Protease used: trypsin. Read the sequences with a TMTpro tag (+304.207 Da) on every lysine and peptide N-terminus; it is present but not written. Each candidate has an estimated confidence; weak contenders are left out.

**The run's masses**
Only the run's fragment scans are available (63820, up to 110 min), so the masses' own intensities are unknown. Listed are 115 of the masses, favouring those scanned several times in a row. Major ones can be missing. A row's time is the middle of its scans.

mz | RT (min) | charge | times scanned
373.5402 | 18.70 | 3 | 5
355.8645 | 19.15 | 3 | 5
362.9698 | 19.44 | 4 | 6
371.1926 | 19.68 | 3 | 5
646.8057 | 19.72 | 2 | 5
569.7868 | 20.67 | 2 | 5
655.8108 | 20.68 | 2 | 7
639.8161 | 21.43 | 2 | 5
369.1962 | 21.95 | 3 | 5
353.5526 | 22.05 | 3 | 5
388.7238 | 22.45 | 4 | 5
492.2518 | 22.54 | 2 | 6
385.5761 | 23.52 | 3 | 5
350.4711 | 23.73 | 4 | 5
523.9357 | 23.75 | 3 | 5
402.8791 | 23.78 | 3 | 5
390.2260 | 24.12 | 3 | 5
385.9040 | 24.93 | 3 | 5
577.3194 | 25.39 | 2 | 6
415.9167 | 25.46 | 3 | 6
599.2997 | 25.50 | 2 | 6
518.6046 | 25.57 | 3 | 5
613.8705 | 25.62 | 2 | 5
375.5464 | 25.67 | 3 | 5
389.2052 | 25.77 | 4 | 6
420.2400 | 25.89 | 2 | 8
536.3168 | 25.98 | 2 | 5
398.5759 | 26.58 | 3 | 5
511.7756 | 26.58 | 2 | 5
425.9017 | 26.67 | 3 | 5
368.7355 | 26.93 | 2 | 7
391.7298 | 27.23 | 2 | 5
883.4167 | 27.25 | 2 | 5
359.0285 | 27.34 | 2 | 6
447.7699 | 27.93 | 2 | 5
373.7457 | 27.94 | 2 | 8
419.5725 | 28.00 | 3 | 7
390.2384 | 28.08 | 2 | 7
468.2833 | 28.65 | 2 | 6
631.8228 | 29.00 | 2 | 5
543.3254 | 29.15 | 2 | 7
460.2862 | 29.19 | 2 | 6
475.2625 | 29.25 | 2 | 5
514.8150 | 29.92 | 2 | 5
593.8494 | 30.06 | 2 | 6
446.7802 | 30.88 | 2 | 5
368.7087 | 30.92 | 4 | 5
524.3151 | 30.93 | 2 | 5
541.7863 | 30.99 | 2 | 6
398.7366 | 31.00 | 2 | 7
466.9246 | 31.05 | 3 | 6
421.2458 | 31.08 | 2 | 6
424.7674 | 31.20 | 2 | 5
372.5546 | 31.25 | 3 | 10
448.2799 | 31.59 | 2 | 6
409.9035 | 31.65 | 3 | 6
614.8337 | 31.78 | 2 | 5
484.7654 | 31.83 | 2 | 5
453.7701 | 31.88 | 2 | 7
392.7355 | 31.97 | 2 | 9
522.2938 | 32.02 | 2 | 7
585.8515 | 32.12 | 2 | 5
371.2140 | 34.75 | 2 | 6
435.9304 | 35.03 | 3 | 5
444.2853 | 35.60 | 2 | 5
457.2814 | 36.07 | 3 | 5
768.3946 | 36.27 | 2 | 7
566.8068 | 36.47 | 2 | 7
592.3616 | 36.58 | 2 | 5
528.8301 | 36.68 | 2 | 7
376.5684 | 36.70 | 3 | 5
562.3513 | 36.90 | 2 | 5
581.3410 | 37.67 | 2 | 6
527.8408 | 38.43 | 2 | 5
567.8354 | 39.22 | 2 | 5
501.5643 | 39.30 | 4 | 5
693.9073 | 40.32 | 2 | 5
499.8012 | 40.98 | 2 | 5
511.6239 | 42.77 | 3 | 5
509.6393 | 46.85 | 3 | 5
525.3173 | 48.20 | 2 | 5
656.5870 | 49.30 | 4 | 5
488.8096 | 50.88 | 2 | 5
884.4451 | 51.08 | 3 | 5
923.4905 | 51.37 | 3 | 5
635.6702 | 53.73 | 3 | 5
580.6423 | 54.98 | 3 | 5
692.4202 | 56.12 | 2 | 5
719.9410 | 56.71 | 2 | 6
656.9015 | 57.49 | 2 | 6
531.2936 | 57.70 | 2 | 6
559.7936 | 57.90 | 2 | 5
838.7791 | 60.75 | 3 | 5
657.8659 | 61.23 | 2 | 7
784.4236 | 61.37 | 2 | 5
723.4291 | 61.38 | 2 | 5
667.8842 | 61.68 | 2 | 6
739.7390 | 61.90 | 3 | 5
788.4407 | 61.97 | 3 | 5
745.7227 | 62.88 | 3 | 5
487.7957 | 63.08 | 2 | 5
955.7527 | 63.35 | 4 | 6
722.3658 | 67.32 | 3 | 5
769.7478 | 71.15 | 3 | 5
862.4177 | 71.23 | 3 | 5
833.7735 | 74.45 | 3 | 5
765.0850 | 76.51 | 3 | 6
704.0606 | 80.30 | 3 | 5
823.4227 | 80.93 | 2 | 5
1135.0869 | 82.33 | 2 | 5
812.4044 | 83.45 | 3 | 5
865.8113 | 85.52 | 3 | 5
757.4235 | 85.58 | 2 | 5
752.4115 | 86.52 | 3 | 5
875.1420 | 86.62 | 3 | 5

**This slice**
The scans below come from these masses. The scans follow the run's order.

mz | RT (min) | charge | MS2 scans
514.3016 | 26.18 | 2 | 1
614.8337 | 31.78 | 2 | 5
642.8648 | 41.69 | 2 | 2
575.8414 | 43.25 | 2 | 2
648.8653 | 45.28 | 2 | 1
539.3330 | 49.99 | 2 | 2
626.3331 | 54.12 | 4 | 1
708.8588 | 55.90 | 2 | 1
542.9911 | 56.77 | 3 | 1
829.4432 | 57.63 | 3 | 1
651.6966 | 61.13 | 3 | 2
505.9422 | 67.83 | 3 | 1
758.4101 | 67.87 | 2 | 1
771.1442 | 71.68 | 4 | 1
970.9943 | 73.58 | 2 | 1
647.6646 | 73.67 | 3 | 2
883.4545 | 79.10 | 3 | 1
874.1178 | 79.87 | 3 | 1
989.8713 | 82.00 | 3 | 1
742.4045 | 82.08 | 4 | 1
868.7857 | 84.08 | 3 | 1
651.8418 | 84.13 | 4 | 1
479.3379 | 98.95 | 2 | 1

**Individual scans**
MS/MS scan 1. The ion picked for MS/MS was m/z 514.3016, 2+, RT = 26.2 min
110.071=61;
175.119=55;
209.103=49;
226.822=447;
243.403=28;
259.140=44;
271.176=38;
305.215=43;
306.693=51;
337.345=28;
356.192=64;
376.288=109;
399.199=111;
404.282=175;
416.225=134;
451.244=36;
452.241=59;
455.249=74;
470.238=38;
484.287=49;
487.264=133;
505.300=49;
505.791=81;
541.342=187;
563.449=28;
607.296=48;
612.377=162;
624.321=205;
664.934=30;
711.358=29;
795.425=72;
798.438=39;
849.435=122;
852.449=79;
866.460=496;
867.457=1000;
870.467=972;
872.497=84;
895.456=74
Assignments: Imm-H at 110.071, y1 at 175.119, cleaved tag at 305.215, a1 at 376.288, y4-NH3 at 399.199, b1 at 404.282, y4 at 416.225, y5-NH3 at 470.238, y5 at 487.264, prec-H2O(2+) at 505.300, prec-NH3(2+) at 505.791, b2 at 541.342, y6-NH3 at 607.296, b3 at 612.377, y6 at 624.321
What it could be:
1. VHAPSGR	0.95

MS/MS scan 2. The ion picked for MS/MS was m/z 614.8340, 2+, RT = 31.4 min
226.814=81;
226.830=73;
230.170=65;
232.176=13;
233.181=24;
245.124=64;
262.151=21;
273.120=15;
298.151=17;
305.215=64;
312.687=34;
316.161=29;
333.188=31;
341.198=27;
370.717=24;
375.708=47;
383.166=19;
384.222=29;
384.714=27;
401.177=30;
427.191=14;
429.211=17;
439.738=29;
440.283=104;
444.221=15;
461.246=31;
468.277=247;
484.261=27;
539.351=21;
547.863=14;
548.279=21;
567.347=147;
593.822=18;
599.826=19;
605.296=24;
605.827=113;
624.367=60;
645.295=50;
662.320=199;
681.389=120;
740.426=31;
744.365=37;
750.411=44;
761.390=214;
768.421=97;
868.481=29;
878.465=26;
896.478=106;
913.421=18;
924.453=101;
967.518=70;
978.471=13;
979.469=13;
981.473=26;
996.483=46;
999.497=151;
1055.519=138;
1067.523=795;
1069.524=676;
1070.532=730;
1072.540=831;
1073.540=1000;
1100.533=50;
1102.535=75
Assignments: y2-NH3 at 245.124, y2 at 262.151, GSQ internal at 273.120, cleaved tag at 305.215, y3-NH3 at 316.161, y3 at 333.188, a1 at 440.283, y4-NH3 at 444.221, y4 at 461.246, b1 at 468.277, a2 at 539.351, y5 at 548.279, b2 at 567.347, y6 at 605.296, prec-H2O(2+) at 605.827, b3 at 624.367, y7-NH3 at 645.295, y7 at 662.320, b4 at 681.389, a5 at 740.426, y8-NH3 at 744.365, b5-H2O at 750.411, y8 at 761.390, b5 at 768.421, a6 at 868.481, b6-H2O at 878.465, b6 at 896.478, b7 at 967.518
What it could be:
1. YVGGSQASR	0.99

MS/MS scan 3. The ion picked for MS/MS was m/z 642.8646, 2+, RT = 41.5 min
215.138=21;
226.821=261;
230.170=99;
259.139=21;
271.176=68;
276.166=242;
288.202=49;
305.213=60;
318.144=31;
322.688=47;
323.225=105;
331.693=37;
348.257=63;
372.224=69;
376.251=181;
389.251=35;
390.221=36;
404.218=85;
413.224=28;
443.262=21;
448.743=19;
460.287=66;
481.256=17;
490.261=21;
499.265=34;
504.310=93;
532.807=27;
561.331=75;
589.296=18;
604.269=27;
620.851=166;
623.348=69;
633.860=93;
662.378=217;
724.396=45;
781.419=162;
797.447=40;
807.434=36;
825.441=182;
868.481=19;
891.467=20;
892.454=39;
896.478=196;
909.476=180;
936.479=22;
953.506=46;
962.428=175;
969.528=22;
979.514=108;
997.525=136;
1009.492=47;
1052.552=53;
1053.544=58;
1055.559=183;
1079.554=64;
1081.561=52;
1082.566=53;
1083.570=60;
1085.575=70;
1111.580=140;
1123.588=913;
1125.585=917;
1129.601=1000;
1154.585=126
Assignments: y2-NH3 at 271.176, y2 at 288.202, cleaved tag at 305.213, a1 at 348.257, y3-NH3 at 372.224, b1 at 376.251, y3 at 389.251, y4-NH3 at 443.262, y4 at 460.287, b2 at 504.310, b3 at 561.331, y5 at 623.348, prec-H2O(2+) at 633.860, b4 at 662.378, y6 at 724.396, y7 at 781.419, a5 at 797.447, b5-H2O at 807.434, b5 at 825.441, a6 at 868.481, y8-H2O at 891.467, y8-NH3 at 892.454, b6 at 896.478, y8 at 909.476, a7 at 969.528, b7-H2O at 979.514, b7 at 997.525
What it could be:
1. AQGTYATIR	0.99

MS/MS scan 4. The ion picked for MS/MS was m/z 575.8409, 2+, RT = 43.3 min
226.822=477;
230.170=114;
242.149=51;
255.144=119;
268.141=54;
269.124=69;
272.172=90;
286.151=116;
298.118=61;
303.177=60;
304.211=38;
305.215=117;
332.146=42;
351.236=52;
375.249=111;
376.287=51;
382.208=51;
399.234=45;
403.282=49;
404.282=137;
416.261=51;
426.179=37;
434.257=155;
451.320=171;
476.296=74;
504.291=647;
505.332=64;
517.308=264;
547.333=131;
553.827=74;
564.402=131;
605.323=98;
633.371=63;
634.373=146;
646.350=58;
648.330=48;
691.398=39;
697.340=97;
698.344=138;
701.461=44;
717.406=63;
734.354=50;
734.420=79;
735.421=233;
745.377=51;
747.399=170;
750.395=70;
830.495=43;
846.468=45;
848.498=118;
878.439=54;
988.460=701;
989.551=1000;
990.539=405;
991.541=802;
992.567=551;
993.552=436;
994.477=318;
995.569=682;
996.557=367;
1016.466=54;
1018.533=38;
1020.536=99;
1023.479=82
Assignments: y2-NH3 at 286.151, y2 at 303.177, cleaved tag at 305.215, a1 at 376.287, y3-NH3 at 399.234, b1 at 404.282, y3 at 416.261, b2 at 505.332, y4 at 517.308, b3 at 634.373, y5 at 646.350, b4-H2O at 717.406, b4 at 735.421, y6 at 747.399, b5-H2O at 830.495, b5 at 848.498
What it could be:
1. VTETLQR	0.90

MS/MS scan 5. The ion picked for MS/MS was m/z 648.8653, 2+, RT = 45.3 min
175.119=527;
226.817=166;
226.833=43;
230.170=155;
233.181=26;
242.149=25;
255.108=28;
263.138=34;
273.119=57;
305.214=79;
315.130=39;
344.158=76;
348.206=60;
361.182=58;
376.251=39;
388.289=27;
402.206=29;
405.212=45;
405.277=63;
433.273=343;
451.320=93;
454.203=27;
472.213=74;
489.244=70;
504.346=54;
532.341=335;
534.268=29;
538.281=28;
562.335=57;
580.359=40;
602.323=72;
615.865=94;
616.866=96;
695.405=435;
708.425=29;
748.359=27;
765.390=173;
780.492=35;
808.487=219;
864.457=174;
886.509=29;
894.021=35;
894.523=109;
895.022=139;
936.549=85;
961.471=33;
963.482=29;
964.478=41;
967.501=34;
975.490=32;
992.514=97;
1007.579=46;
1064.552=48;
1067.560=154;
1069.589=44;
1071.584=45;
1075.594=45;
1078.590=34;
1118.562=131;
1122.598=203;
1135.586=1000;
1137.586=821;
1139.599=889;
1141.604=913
Assignments: y1 at 175.119, y2-NH3 at 273.119, cleaved tag at 305.214, QAD internal at 315.130, y3-NH3 at 344.158, y3 at 361.182, YIQ internal at 405.212, a1 at 405.277, b1 at 433.273, y4-NH3 at 472.213, y4 at 489.244, a2 at 504.346, b2 at 532.341, y5 at 602.323, b3 at 695.405, y6-NH3 at 748.359, y6 at 765.390, a4 at 780.492, b4 at 808.487, y7 at 864.457, b5 at 936.549, b6 at 1007.579
What it could be:
1. QVYIQADR	0.99

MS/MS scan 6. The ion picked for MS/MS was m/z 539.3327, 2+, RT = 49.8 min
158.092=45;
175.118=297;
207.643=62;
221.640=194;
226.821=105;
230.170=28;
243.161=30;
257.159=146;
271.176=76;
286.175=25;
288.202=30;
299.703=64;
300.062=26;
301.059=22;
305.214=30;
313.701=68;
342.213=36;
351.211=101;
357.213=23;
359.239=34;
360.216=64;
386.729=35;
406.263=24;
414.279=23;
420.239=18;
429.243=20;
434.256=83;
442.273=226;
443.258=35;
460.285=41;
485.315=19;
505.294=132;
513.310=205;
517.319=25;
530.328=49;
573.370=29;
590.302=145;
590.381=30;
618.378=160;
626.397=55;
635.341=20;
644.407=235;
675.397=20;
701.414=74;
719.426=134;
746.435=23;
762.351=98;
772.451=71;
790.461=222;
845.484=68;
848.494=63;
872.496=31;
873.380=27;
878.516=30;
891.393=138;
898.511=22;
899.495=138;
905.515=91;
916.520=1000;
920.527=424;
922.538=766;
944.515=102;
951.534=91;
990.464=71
Assignments: y1-NH3 at 158.092, y1 at 175.118, y4-H2O(2+) at 221.640, y2-NH3 at 271.176, AIT internal at 286.175, y2 at 288.202, cleaved tag at 305.214, y6-H2O(2+) at 313.701, y3-NH3 at 342.213, AITA internal at 357.213, y3 at 359.239, a1 at 406.263, b1 at 434.256, y4-H2O at 442.273, y4-NH3 at 443.258, y4 at 460.285, b2 at 505.294, prec-H2O(2+) at 530.328, y5 at 573.370, a3 at 590.381, b3 at 618.378, y6-H2O at 626.397, y6 at 644.407, b4-H2O at 701.414, b4 at 719.426, b5-H2O at 772.451, b5 at 790.461
What it could be:
1. EAITAIR	0.99
Looks chimeric with: HALVEGDWQTR, 3+, precursor 539.29. Ions: b2 at 513.310, y4 at 590.302, y6 at 762.351, y7 at 891.393, y8 at 990.464

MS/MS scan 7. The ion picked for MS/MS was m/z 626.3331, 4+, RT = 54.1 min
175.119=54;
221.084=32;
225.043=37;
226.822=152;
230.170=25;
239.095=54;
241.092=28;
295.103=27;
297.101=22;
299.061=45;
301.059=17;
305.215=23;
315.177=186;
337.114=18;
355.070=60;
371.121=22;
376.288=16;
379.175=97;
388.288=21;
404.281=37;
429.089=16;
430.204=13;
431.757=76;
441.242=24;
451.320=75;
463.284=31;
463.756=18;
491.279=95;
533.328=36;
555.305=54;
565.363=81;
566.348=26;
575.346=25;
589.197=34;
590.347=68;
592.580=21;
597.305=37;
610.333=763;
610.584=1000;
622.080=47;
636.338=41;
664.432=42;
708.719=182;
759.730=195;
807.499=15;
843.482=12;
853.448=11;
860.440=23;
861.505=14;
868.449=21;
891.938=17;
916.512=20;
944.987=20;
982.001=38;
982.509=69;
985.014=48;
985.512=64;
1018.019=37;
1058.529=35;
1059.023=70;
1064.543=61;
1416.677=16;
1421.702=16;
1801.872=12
Assignments: y1 at 175.119, y4-NH3(2+) at 239.095, cleaved tag at 305.215, y3-CH4SO at 315.177, a1 at 376.288, y3 at 379.175, b1 at 404.281, y4-CH4SO at 430.204, y5-CH4SO(2+) at 431.757, y5(2+) at 463.756, b2 at 533.328, b3 at 590.347, prec-CH4SO(4+) at 610.333, prec-CH4SO(4+)+i at 610.584, prec-NH3(4+) at 622.080, b14(3+) at 708.719, b6-H2O at 843.482, b6 at 861.505, y13-NH3(2+) at 891.938
What it could be:
1. VEGISALRDESDKDGM(+15.99)R	0.90

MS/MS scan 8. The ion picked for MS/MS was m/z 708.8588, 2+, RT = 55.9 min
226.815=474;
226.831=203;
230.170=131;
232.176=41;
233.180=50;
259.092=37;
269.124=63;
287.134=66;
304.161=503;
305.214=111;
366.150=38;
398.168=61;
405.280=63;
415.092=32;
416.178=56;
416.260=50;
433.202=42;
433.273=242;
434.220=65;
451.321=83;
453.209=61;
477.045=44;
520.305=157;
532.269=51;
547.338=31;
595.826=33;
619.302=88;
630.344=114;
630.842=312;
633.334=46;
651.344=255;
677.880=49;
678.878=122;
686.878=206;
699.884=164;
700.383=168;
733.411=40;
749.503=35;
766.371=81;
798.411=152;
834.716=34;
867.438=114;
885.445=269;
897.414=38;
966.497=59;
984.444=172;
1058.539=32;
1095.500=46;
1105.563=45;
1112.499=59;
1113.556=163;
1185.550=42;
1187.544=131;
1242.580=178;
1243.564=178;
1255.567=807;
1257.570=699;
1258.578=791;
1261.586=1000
Assignments: y2-NH3 at 287.134, y2 at 304.161, cleaved tag at 305.214, SMF internal at 366.150, a1 at 405.280, y3-NH3 at 416.178, y3 at 433.202, b1 at 433.273, b2 at 520.305, y4 at 532.269, y5 at 619.302, b3-H2O at 633.334, b3 at 651.344, y6 at 766.371, b4 at 798.411, b5-H2O at 867.438, b5 at 885.445, y7 at 897.414, b6-H2O at 966.497, y8 at 984.444, b7 at 1113.556
What it could be:
1. QSMFSVEER	0.99

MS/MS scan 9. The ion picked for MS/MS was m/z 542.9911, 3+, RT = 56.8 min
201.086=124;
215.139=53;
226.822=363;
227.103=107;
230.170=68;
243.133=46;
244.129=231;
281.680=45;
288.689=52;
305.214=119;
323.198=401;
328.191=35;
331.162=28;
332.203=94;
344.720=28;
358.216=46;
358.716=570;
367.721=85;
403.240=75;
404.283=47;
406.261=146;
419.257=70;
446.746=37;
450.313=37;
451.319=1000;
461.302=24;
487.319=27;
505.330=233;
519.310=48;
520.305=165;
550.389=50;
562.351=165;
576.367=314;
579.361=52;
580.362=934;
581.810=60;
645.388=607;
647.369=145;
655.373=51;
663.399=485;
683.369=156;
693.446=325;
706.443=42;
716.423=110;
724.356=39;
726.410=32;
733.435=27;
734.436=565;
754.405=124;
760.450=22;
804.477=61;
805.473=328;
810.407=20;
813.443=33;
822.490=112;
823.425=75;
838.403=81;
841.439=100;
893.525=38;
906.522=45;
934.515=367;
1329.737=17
Assignments: AE internal at 201.086, EL-CO internal at 215.139, EL internal at 243.133, y2-H2O(2+) at 281.680, cleaved tag at 305.214, b1 at 406.261, y1 at 451.319, b2-H2O at 487.319, b2 at 505.330, y2-H2O at 562.351, b3 at 576.367, y2 at 580.362, b4-H2O at 645.388, b4 at 663.399, y3 at 693.446, a5 at 706.443, b5-H2O at 716.423, b5 at 734.436, y4-H2O at 804.477, b6 at 805.473, y4 at 822.490, y5 at 893.525, a7 at 906.522, b7 at 934.515
What it could be:
1. TVASAAELEK	0.99

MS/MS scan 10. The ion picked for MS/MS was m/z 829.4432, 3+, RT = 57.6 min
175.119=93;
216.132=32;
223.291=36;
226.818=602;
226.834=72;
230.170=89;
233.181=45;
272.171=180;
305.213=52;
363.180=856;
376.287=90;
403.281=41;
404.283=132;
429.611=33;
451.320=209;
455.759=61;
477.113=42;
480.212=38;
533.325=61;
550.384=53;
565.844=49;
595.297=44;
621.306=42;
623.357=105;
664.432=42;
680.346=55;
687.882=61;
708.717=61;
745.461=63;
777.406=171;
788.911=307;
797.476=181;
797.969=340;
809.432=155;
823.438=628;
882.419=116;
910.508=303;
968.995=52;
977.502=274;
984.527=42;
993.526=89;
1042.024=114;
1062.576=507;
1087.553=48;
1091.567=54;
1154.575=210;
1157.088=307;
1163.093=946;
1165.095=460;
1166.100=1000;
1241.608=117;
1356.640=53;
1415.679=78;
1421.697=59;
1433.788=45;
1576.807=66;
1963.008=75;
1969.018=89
Compared with scan 7, this peptide measures about 16.00 Da lighter. Recurring here: that scan's b1, b2 and y1. Shifted by that mass, divided by the ion's charge: scan 7's y3 to 363.180, y5(2+) to 455.759.
Assignments: y1 at 175.119, cleaved tag at 305.213, y3 at 363.180, a1 at 376.287, b1 at 404.283, y5(2+) at 455.759, b2 at 533.325, b8(2+) at 565.844, y8(2+) at 621.306, b9(2+) at 623.357, b10(2+) at 687.882, b12(2+) at 788.911, prec-H2O(3+) at 823.438, y5 at 910.508, y15-NH3(2+) at 968.995, y15(2+) at 977.502, y16(2+) at 1042.024, b14(2+) at 1062.576, y8 at 1241.608, y9 at 1356.640, b12 at 1576.807
What it could be:
1. VEGISALRDESDKDGMR	0.99

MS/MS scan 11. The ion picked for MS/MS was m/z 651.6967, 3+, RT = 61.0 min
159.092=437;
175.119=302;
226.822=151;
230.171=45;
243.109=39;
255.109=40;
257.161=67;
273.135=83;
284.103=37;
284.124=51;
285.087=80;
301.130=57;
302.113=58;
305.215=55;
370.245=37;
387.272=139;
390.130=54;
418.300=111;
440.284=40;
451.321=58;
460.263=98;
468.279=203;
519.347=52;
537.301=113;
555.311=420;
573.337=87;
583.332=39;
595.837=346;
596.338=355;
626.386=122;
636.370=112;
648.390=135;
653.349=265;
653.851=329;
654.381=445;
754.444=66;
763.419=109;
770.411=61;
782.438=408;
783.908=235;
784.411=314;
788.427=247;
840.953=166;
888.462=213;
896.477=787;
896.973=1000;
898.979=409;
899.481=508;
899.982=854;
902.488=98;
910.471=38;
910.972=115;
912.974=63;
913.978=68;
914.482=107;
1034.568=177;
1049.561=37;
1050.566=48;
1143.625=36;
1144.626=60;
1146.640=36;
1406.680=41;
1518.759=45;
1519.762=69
Assignments: y1 at 175.119, y2-NH3 at 257.161, cleaved tag at 305.215, y3-NH3 at 370.245, y3 at 387.272, b1 at 418.300, b5(2+) at 460.263, b2 at 519.347, y5 at 573.337, b7(2+) at 583.332, y10(2+) at 595.837, y10(2+)+i at 596.338, b3 at 648.390, y11(2+) at 653.349, y11(2+)+i at 653.851, b4 at 763.419, y7-H2O at 770.411, b11(2+) at 783.908, b11(2+)+i at 784.411, y7 at 788.427, b5-NH3 at 902.488, y9 at 1034.568, b6-NH3 at 1049.561, b6-NH3+i at 1050.566, y13-NH3 at 1518.759, y13-NH3+i at 1519.762
What it could be:
1. LTEDRFVSQGELVR	0.99

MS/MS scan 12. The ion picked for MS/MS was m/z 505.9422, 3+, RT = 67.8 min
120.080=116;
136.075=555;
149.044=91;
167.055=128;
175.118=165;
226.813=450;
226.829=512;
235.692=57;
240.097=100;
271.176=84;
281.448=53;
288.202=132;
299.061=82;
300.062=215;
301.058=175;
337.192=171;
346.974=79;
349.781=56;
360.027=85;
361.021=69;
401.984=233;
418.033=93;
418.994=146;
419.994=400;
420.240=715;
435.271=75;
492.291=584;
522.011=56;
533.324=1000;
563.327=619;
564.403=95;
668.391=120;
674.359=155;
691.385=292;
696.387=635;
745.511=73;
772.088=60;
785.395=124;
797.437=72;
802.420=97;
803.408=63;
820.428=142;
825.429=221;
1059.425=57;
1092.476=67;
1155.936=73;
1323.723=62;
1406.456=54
Assignments: Imm-F at 120.080, Imm-Y at 136.075, y1 at 175.118, y2-NH3 at 271.176, y2 at 288.202, b1 at 420.240, y3 at 435.271, y4 at 492.291, b2 at 533.324, y5 at 563.327, a3 at 668.391, y6-NH3 at 674.359, y6 at 691.385, b3 at 696.387, a4 at 797.437, y7-H2O at 802.420, y7-NH3 at 803.408, y7 at 820.428, b4 at 825.429
What it could be:
1. DLYEQAGFIR	0.99

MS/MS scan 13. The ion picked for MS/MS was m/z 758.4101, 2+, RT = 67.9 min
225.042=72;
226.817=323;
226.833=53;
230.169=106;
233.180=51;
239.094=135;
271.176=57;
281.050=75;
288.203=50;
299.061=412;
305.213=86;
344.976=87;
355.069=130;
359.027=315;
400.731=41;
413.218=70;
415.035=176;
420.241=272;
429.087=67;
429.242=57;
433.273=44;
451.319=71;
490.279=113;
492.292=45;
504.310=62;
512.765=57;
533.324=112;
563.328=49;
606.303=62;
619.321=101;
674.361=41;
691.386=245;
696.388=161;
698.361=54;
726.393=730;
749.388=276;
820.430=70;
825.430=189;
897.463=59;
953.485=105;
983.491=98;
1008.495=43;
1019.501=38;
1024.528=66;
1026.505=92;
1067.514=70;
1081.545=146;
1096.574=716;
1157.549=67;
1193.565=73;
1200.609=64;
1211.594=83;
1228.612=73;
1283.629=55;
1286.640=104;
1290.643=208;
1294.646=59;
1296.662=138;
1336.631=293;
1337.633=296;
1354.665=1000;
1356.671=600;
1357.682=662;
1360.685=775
The same neutral mass as scan 12, in a different charge state and at about the same time. Shared peaks include that scan's b2, b3, b4, y2, y4, y5, y6 and y7.
Assignments: y2-NH3 at 271.176, y2 at 288.203, cleaved tag at 305.213, b1 at 420.241, y4 at 492.292, b2 at 533.324, y5 at 563.328, y6-NH3 at 674.361, y6 at 691.386, b3 at 696.388, y7 at 820.430, b4 at 825.430, b5 at 953.485, y8 at 983.491, b6 at 1024.528, b7 at 1081.545, y9 at 1096.574, b8-NH3 at 1211.594, b8 at 1228.612
What it could be:
1. DLYEQAGFIR	0.99

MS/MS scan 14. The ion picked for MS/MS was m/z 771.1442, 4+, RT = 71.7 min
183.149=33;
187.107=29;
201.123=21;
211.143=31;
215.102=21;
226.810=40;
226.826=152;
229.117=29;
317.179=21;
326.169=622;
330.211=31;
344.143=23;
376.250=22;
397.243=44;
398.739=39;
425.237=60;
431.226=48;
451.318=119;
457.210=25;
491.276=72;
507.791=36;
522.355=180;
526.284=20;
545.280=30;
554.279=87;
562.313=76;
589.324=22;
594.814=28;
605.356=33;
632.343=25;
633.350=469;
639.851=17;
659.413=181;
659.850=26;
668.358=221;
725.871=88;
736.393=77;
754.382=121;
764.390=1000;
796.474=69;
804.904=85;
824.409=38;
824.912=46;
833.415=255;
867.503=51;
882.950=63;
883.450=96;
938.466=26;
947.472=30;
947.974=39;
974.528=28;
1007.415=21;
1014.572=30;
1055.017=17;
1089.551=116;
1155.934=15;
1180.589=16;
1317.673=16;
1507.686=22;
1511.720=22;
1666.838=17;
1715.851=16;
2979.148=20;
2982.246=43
Assignments: PL-CO internal at 183.149, DV-CO internal at 187.107, LD-CO internal at 201.123, PL internal at 211.143, DV internal at 215.102, LD internal at 229.117, PLD internal at 326.169, y3(2+) at 330.211, DVE internal at 344.143, b1 at 376.250, y4(2+) at 398.739, PLDV internal at 425.237, y1 at 451.318, MPLD internal at 457.210, b2 at 491.276, y6(2+) at 507.791, y2 at 522.355, PLDVE internal at 554.279, b3 at 562.313, y7(2+) at 589.324, a4 at 605.356, b4 at 633.350, y8(2+) at 639.851, y3 at 659.413, y9-NH3(2+) at 659.850, y9(2+) at 668.358, y10(2+) at 725.871, a5 at 736.393, y11(2+) at 754.382, b5 at 764.390, y4 at 796.474, y12(2+) at 804.904, y13-H2O(2+) at 824.409, y13-H2O(2+)+i at 824.912, y13(2+) at 833.415, y5 at 867.503, y14(2+) at 882.950, y14(2+)+i at 883.450, y15-H2O(2+) at 938.466, y15(2+) at 947.472, y15(2+)+i at 947.974, b7 at 974.528, y6 at 1014.572, b8 at 1089.551, b10 at 1317.673
What it could be:
1. ADAAMPLDVEVGTGN(+0.98)GTYFAHHAK	0.99

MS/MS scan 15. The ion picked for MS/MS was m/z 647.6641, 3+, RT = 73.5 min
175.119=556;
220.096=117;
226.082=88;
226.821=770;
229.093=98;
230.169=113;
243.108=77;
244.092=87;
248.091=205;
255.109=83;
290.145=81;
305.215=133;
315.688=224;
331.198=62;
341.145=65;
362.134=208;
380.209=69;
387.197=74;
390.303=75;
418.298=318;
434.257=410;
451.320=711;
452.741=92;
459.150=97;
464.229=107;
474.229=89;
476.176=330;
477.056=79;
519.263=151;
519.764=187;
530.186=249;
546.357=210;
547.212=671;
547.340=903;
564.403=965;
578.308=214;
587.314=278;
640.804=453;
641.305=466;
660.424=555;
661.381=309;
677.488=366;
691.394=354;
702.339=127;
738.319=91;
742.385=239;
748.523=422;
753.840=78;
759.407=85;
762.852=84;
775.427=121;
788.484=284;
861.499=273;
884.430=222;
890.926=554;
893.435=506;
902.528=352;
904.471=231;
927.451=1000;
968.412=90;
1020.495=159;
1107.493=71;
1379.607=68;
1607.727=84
Assignments: y1 at 175.119, y2 at 290.145, cleaved tag at 305.215, y5(2+) at 315.688, y6(2+) at 380.209, a1 at 390.303, b1 at 418.298, y8(2+) at 519.263, y8(2+)+i at 519.764, b2 at 546.357, y10(2+) at 640.804, y10(2+)+i at 641.305, b3 at 661.381, y6-NH3 at 742.385, y12-NH3(2+) at 753.840, y6 at 759.407, b4 at 775.427, b5 at 904.471, y8-NH3 at 1020.495
What it could be:
1. LQDNEFMEALRDR	0.99

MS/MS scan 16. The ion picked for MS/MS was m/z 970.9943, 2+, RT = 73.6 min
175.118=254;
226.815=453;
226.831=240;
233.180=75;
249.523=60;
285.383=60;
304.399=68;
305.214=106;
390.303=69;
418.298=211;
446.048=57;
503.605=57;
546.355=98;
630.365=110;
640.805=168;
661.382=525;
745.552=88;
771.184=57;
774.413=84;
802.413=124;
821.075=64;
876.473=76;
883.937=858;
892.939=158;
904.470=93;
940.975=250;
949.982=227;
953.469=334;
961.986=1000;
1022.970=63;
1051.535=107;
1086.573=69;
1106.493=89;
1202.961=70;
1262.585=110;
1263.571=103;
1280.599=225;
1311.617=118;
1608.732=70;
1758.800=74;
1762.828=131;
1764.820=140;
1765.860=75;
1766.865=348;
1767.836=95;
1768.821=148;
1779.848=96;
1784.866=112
Same neutral mass as scan 15, at another charge and at about the same time. Recurring here: that scan's b1, b2, b3, b5, y1 and y10(2+).
Assignments: y1 at 175.118, cleaved tag at 305.214, a1 at 390.303, b1 at 418.298, b2 at 546.355, y5 at 630.365, y10(2+) at 640.805, b3 at 661.382, a5 at 876.473, b12(2+) at 883.937, b5 at 904.470, prec-H2O(2+) at 961.986, b6 at 1051.535, y10-H2O at 1262.585, y10-NH3 at 1263.571, y10 at 1280.599, b8 at 1311.617, b12 at 1766.865
What it could be:
1. LQDNEFMEALRDR	0.99

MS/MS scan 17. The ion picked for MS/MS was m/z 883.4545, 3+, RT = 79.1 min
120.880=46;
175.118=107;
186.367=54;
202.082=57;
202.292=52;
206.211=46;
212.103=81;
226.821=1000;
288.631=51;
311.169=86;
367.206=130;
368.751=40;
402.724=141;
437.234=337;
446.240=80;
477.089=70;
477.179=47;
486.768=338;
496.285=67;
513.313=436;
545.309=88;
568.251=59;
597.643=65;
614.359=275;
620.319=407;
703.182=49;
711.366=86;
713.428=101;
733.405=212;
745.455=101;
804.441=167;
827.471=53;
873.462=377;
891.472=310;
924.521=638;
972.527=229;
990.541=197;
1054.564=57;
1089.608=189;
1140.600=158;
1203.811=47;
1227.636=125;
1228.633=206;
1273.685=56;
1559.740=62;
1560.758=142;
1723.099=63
Assignments: y1 at 175.118, SN internal at 202.082, PN internal at 212.103, PNV internal at 311.169, y4-NH3 at 496.285, y4 at 513.313, y5 at 614.359, b3 at 620.319, y6 at 713.428, b4 at 733.405, b5 at 804.441, y7 at 827.471, b6-H2O at 873.462, b6 at 891.472, y8 at 924.521, b7-H2O at 972.527, b7 at 990.541, b8 at 1089.608, y10 at 1140.600, y11 at 1227.636, y14 at 1559.740
What it could be:
1. DAELASVVSNMSSEPNVTPQIR	0.99

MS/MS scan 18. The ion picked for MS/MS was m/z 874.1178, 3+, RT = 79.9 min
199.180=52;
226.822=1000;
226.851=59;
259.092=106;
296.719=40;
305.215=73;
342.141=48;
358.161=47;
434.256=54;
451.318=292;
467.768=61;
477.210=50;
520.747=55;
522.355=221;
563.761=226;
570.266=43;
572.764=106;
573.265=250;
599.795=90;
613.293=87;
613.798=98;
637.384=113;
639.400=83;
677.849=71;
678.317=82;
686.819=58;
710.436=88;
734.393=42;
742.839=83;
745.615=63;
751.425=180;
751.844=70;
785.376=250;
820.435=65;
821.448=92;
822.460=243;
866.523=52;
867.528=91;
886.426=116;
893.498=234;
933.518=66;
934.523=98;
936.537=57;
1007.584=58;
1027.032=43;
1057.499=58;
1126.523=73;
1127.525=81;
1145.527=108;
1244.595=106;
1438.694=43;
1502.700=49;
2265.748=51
Assignments: cleaved tag at 305.215, VEE internal at 358.161, b1 at 434.256, y1 at 451.318, y2 at 522.355, y3 at 637.384, y4-NH3 at 734.393, y4 at 751.425, b4 at 785.376, y5 at 822.460, b5 at 886.426, y6 at 893.498, b7 at 1057.499
What it could be:
1. EM(+15.99)GFTGNSVEELIAANDAK	0.99
Looks chimeric with: ESDLALMTNAGTEIGVASTK, 3+, precursor 872.81. Ions: y3 at 639.400, y4 at 710.436, b5 at 820.435, y6 at 866.523, b6 at 933.518

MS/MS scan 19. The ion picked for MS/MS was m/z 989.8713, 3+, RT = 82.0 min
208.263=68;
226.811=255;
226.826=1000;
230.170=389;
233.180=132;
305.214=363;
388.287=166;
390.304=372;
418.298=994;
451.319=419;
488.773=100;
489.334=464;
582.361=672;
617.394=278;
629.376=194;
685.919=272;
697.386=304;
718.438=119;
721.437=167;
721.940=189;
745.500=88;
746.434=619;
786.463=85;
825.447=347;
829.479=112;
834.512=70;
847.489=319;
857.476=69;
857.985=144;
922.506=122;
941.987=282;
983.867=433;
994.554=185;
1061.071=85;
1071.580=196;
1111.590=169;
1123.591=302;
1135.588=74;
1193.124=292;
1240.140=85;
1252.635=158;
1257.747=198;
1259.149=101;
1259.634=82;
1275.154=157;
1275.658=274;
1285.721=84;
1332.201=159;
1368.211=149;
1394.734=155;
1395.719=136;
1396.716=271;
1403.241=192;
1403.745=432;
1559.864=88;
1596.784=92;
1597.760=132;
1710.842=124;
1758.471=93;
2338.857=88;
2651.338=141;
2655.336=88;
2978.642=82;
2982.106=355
Assignments: cleaved tag at 305.214, a1 at 390.304, b1 at 418.298, y1 at 451.319, b2 at 489.334, y2 at 582.361, b3 at 617.394, y5(2+) at 629.376, y6(2+) at 685.919, y3 at 697.386, a4 at 718.438, y7(2+) at 721.437, y7(2+)+i at 721.940, b4 at 746.434, y4 at 825.447, y9(2+) at 829.479, b5 at 847.489, y10(2+) at 857.985, y11(2+) at 922.506, prec-NH3(3+) at 983.867, b6 at 994.554, b14(2+) at 1071.580, b7 at 1123.591, b16(2+) at 1193.124, b8 at 1252.635, y5 at 1257.747, y17(2+) at 1275.154, y17(2+)+i at 1275.658
What it could be:
1. IAQETFEEGSEALKQDMK with an M+1 precursor	0.99

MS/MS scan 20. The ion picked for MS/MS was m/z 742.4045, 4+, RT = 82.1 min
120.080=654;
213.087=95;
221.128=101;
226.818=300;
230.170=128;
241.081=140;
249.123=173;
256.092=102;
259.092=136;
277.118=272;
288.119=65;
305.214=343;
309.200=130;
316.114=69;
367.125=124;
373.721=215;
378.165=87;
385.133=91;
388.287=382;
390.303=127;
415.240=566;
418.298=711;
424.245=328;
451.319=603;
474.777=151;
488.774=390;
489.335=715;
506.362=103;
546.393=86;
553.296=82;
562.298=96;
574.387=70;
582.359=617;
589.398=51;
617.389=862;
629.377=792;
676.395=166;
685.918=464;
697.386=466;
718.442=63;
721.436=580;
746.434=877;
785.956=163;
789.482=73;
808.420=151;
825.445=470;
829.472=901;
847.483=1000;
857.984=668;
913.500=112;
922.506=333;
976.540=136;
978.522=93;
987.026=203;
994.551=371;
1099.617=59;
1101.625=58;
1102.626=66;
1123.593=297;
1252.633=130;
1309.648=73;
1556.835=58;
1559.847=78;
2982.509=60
Assignments: Imm-F at 120.080, TF-CO internal at 221.128, EE-H2O internal at 241.081, TF internal at 249.123, EE internal at 259.092, FE internal at 277.118, SEA internal at 288.119, cleaved tag at 305.214, EEG internal at 316.114, ETF internal at 378.165, a1 at 390.303, b1 at 418.298, y1 at 451.319, b2 at 489.335, LK internal at 546.393, y2 at 582.359, a3 at 589.398, b3 at 617.389, y5(2+) at 629.377, KQD internal at 676.395, y6(2+) at 685.918, y3 at 697.386, a4 at 718.442, y7(2+) at 721.436, b4 at 746.434, y8(2+) at 785.956, LKQD internal at 789.482, y4-NH3 at 808.420, y4 at 825.445, y9(2+) at 829.472, b5 at 847.483, y10(2+) at 857.984, y11-H2O(2+) at 913.500, y11(2+) at 922.506, b6-H2O at 976.540, y12-NH3(2+) at 978.522, y12(2+) at 987.026, b6 at 994.551, b7 at 1123.593, b8 at 1252.633, b9 at 1309.648
What it could be:
1. IAQETFEEGSEALKQDMK	0.99

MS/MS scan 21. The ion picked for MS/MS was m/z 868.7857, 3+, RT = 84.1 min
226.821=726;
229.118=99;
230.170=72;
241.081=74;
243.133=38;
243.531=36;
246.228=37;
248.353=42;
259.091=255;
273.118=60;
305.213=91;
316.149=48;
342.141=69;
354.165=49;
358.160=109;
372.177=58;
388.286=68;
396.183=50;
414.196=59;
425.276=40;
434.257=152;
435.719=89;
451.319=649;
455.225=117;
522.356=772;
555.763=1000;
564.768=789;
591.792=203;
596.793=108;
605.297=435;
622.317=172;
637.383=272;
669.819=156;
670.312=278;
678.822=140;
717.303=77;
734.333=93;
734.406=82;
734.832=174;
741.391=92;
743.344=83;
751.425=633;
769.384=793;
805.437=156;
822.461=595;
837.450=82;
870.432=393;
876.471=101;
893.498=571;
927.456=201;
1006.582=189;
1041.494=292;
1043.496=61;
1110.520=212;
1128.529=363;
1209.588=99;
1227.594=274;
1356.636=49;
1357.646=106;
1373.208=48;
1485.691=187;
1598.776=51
Against scan 18, the neutral mass is about 16.00 Da lighter. Shared peaks include that scan's b1, y1, y2, y3, y4, y5 and y6. Shifted by that mass: scan 18's b4 to 769.384, b5 to 870.432, b7 to 1041.494.
Assignments: VE internal at 229.118, EE-H2O internal at 241.081, EL internal at 243.133, EE internal at 259.091, TGN internal at 273.118, cleaved tag at 305.213, SVE internal at 316.149, EEL-H2O internal at 354.165, VEE internal at 358.160, EEL internal at 372.177, b1 at 434.257, y1 at 451.319, y2 at 522.356, b3 at 622.317, y3 at 637.383, a4 at 741.391, y4 at 751.425, b4 at 769.384, y5-NH3 at 805.437, y5 at 822.461, b5 at 870.432, y6-NH3 at 876.471, y6 at 893.498, b6 at 927.456, y7 at 1006.582, b7 at 1041.494, b8-H2O at 1110.520, b8 at 1128.529, b9-H2O at 1209.588, b9 at 1227.594, b10 at 1356.636, b11 at 1485.691, b12 at 1598.776
What it could be:
1. EMGFTGNSVEELIAANDAK	0.99

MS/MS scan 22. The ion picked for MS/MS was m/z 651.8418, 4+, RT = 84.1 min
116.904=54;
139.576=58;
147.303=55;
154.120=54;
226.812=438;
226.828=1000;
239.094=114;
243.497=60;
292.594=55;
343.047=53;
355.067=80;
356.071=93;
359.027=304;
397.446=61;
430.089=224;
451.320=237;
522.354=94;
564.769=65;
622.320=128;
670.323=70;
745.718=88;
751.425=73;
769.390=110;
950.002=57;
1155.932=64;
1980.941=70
The same neutral mass as scan 21, at another charge and at about the same time. Recurring here: that scan's b3, b4, y1, y2 and y4.
Assignments: y1 at 451.320, y2 at 522.354, b3 at 622.320, y4 at 751.425, b4 at 769.390
What it could be:
1. EMGFTGNSVEELIAANDAK	0.90

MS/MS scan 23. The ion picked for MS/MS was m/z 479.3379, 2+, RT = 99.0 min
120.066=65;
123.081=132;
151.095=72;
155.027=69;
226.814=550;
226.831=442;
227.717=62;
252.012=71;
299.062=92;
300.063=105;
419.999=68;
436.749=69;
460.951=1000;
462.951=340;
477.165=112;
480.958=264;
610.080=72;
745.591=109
Assignments: none
What it could be: no confident match

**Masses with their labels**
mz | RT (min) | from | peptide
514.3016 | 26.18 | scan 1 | VHAPSGR
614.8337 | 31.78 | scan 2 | YVGGSQASR
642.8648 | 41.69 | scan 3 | AQGTYATIR
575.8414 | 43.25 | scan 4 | VTETLQR
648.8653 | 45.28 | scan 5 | QVYIQADR
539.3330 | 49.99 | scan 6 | EAITAIR
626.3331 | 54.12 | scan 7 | VEGISALRDESDKDGM(+15.99)R
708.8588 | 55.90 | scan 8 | QSMFSVEER
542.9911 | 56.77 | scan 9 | TVASAAELEK
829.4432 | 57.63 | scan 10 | VEGISALRDESDKDGMR
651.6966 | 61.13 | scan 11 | LTEDRFVSQGELVR
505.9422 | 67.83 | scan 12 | DLYEQAGFIR
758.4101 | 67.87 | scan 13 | DLYEQAGFIR
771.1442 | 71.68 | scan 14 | ADAAMPLDVEVGTGN(+0.98)GTYFAHHAK
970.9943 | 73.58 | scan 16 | LQDNEFMEALRDR
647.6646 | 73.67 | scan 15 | LQDNEFMEALRDR
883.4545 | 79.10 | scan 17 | DAELASVVSNMSSEPNVTPQIR
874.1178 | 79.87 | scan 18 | EM(+15.99)GFTGNSVEELIAANDAK
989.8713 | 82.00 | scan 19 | IAQETFEEGSEALKQDMK with an M+1 precursor
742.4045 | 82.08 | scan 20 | IAQETFEEGSEALKQDMK
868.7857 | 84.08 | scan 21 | EMGFTGNSVEELIAANDAK
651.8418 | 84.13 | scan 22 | EMGFTGNSVEELIAANDAK
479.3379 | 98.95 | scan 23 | unknown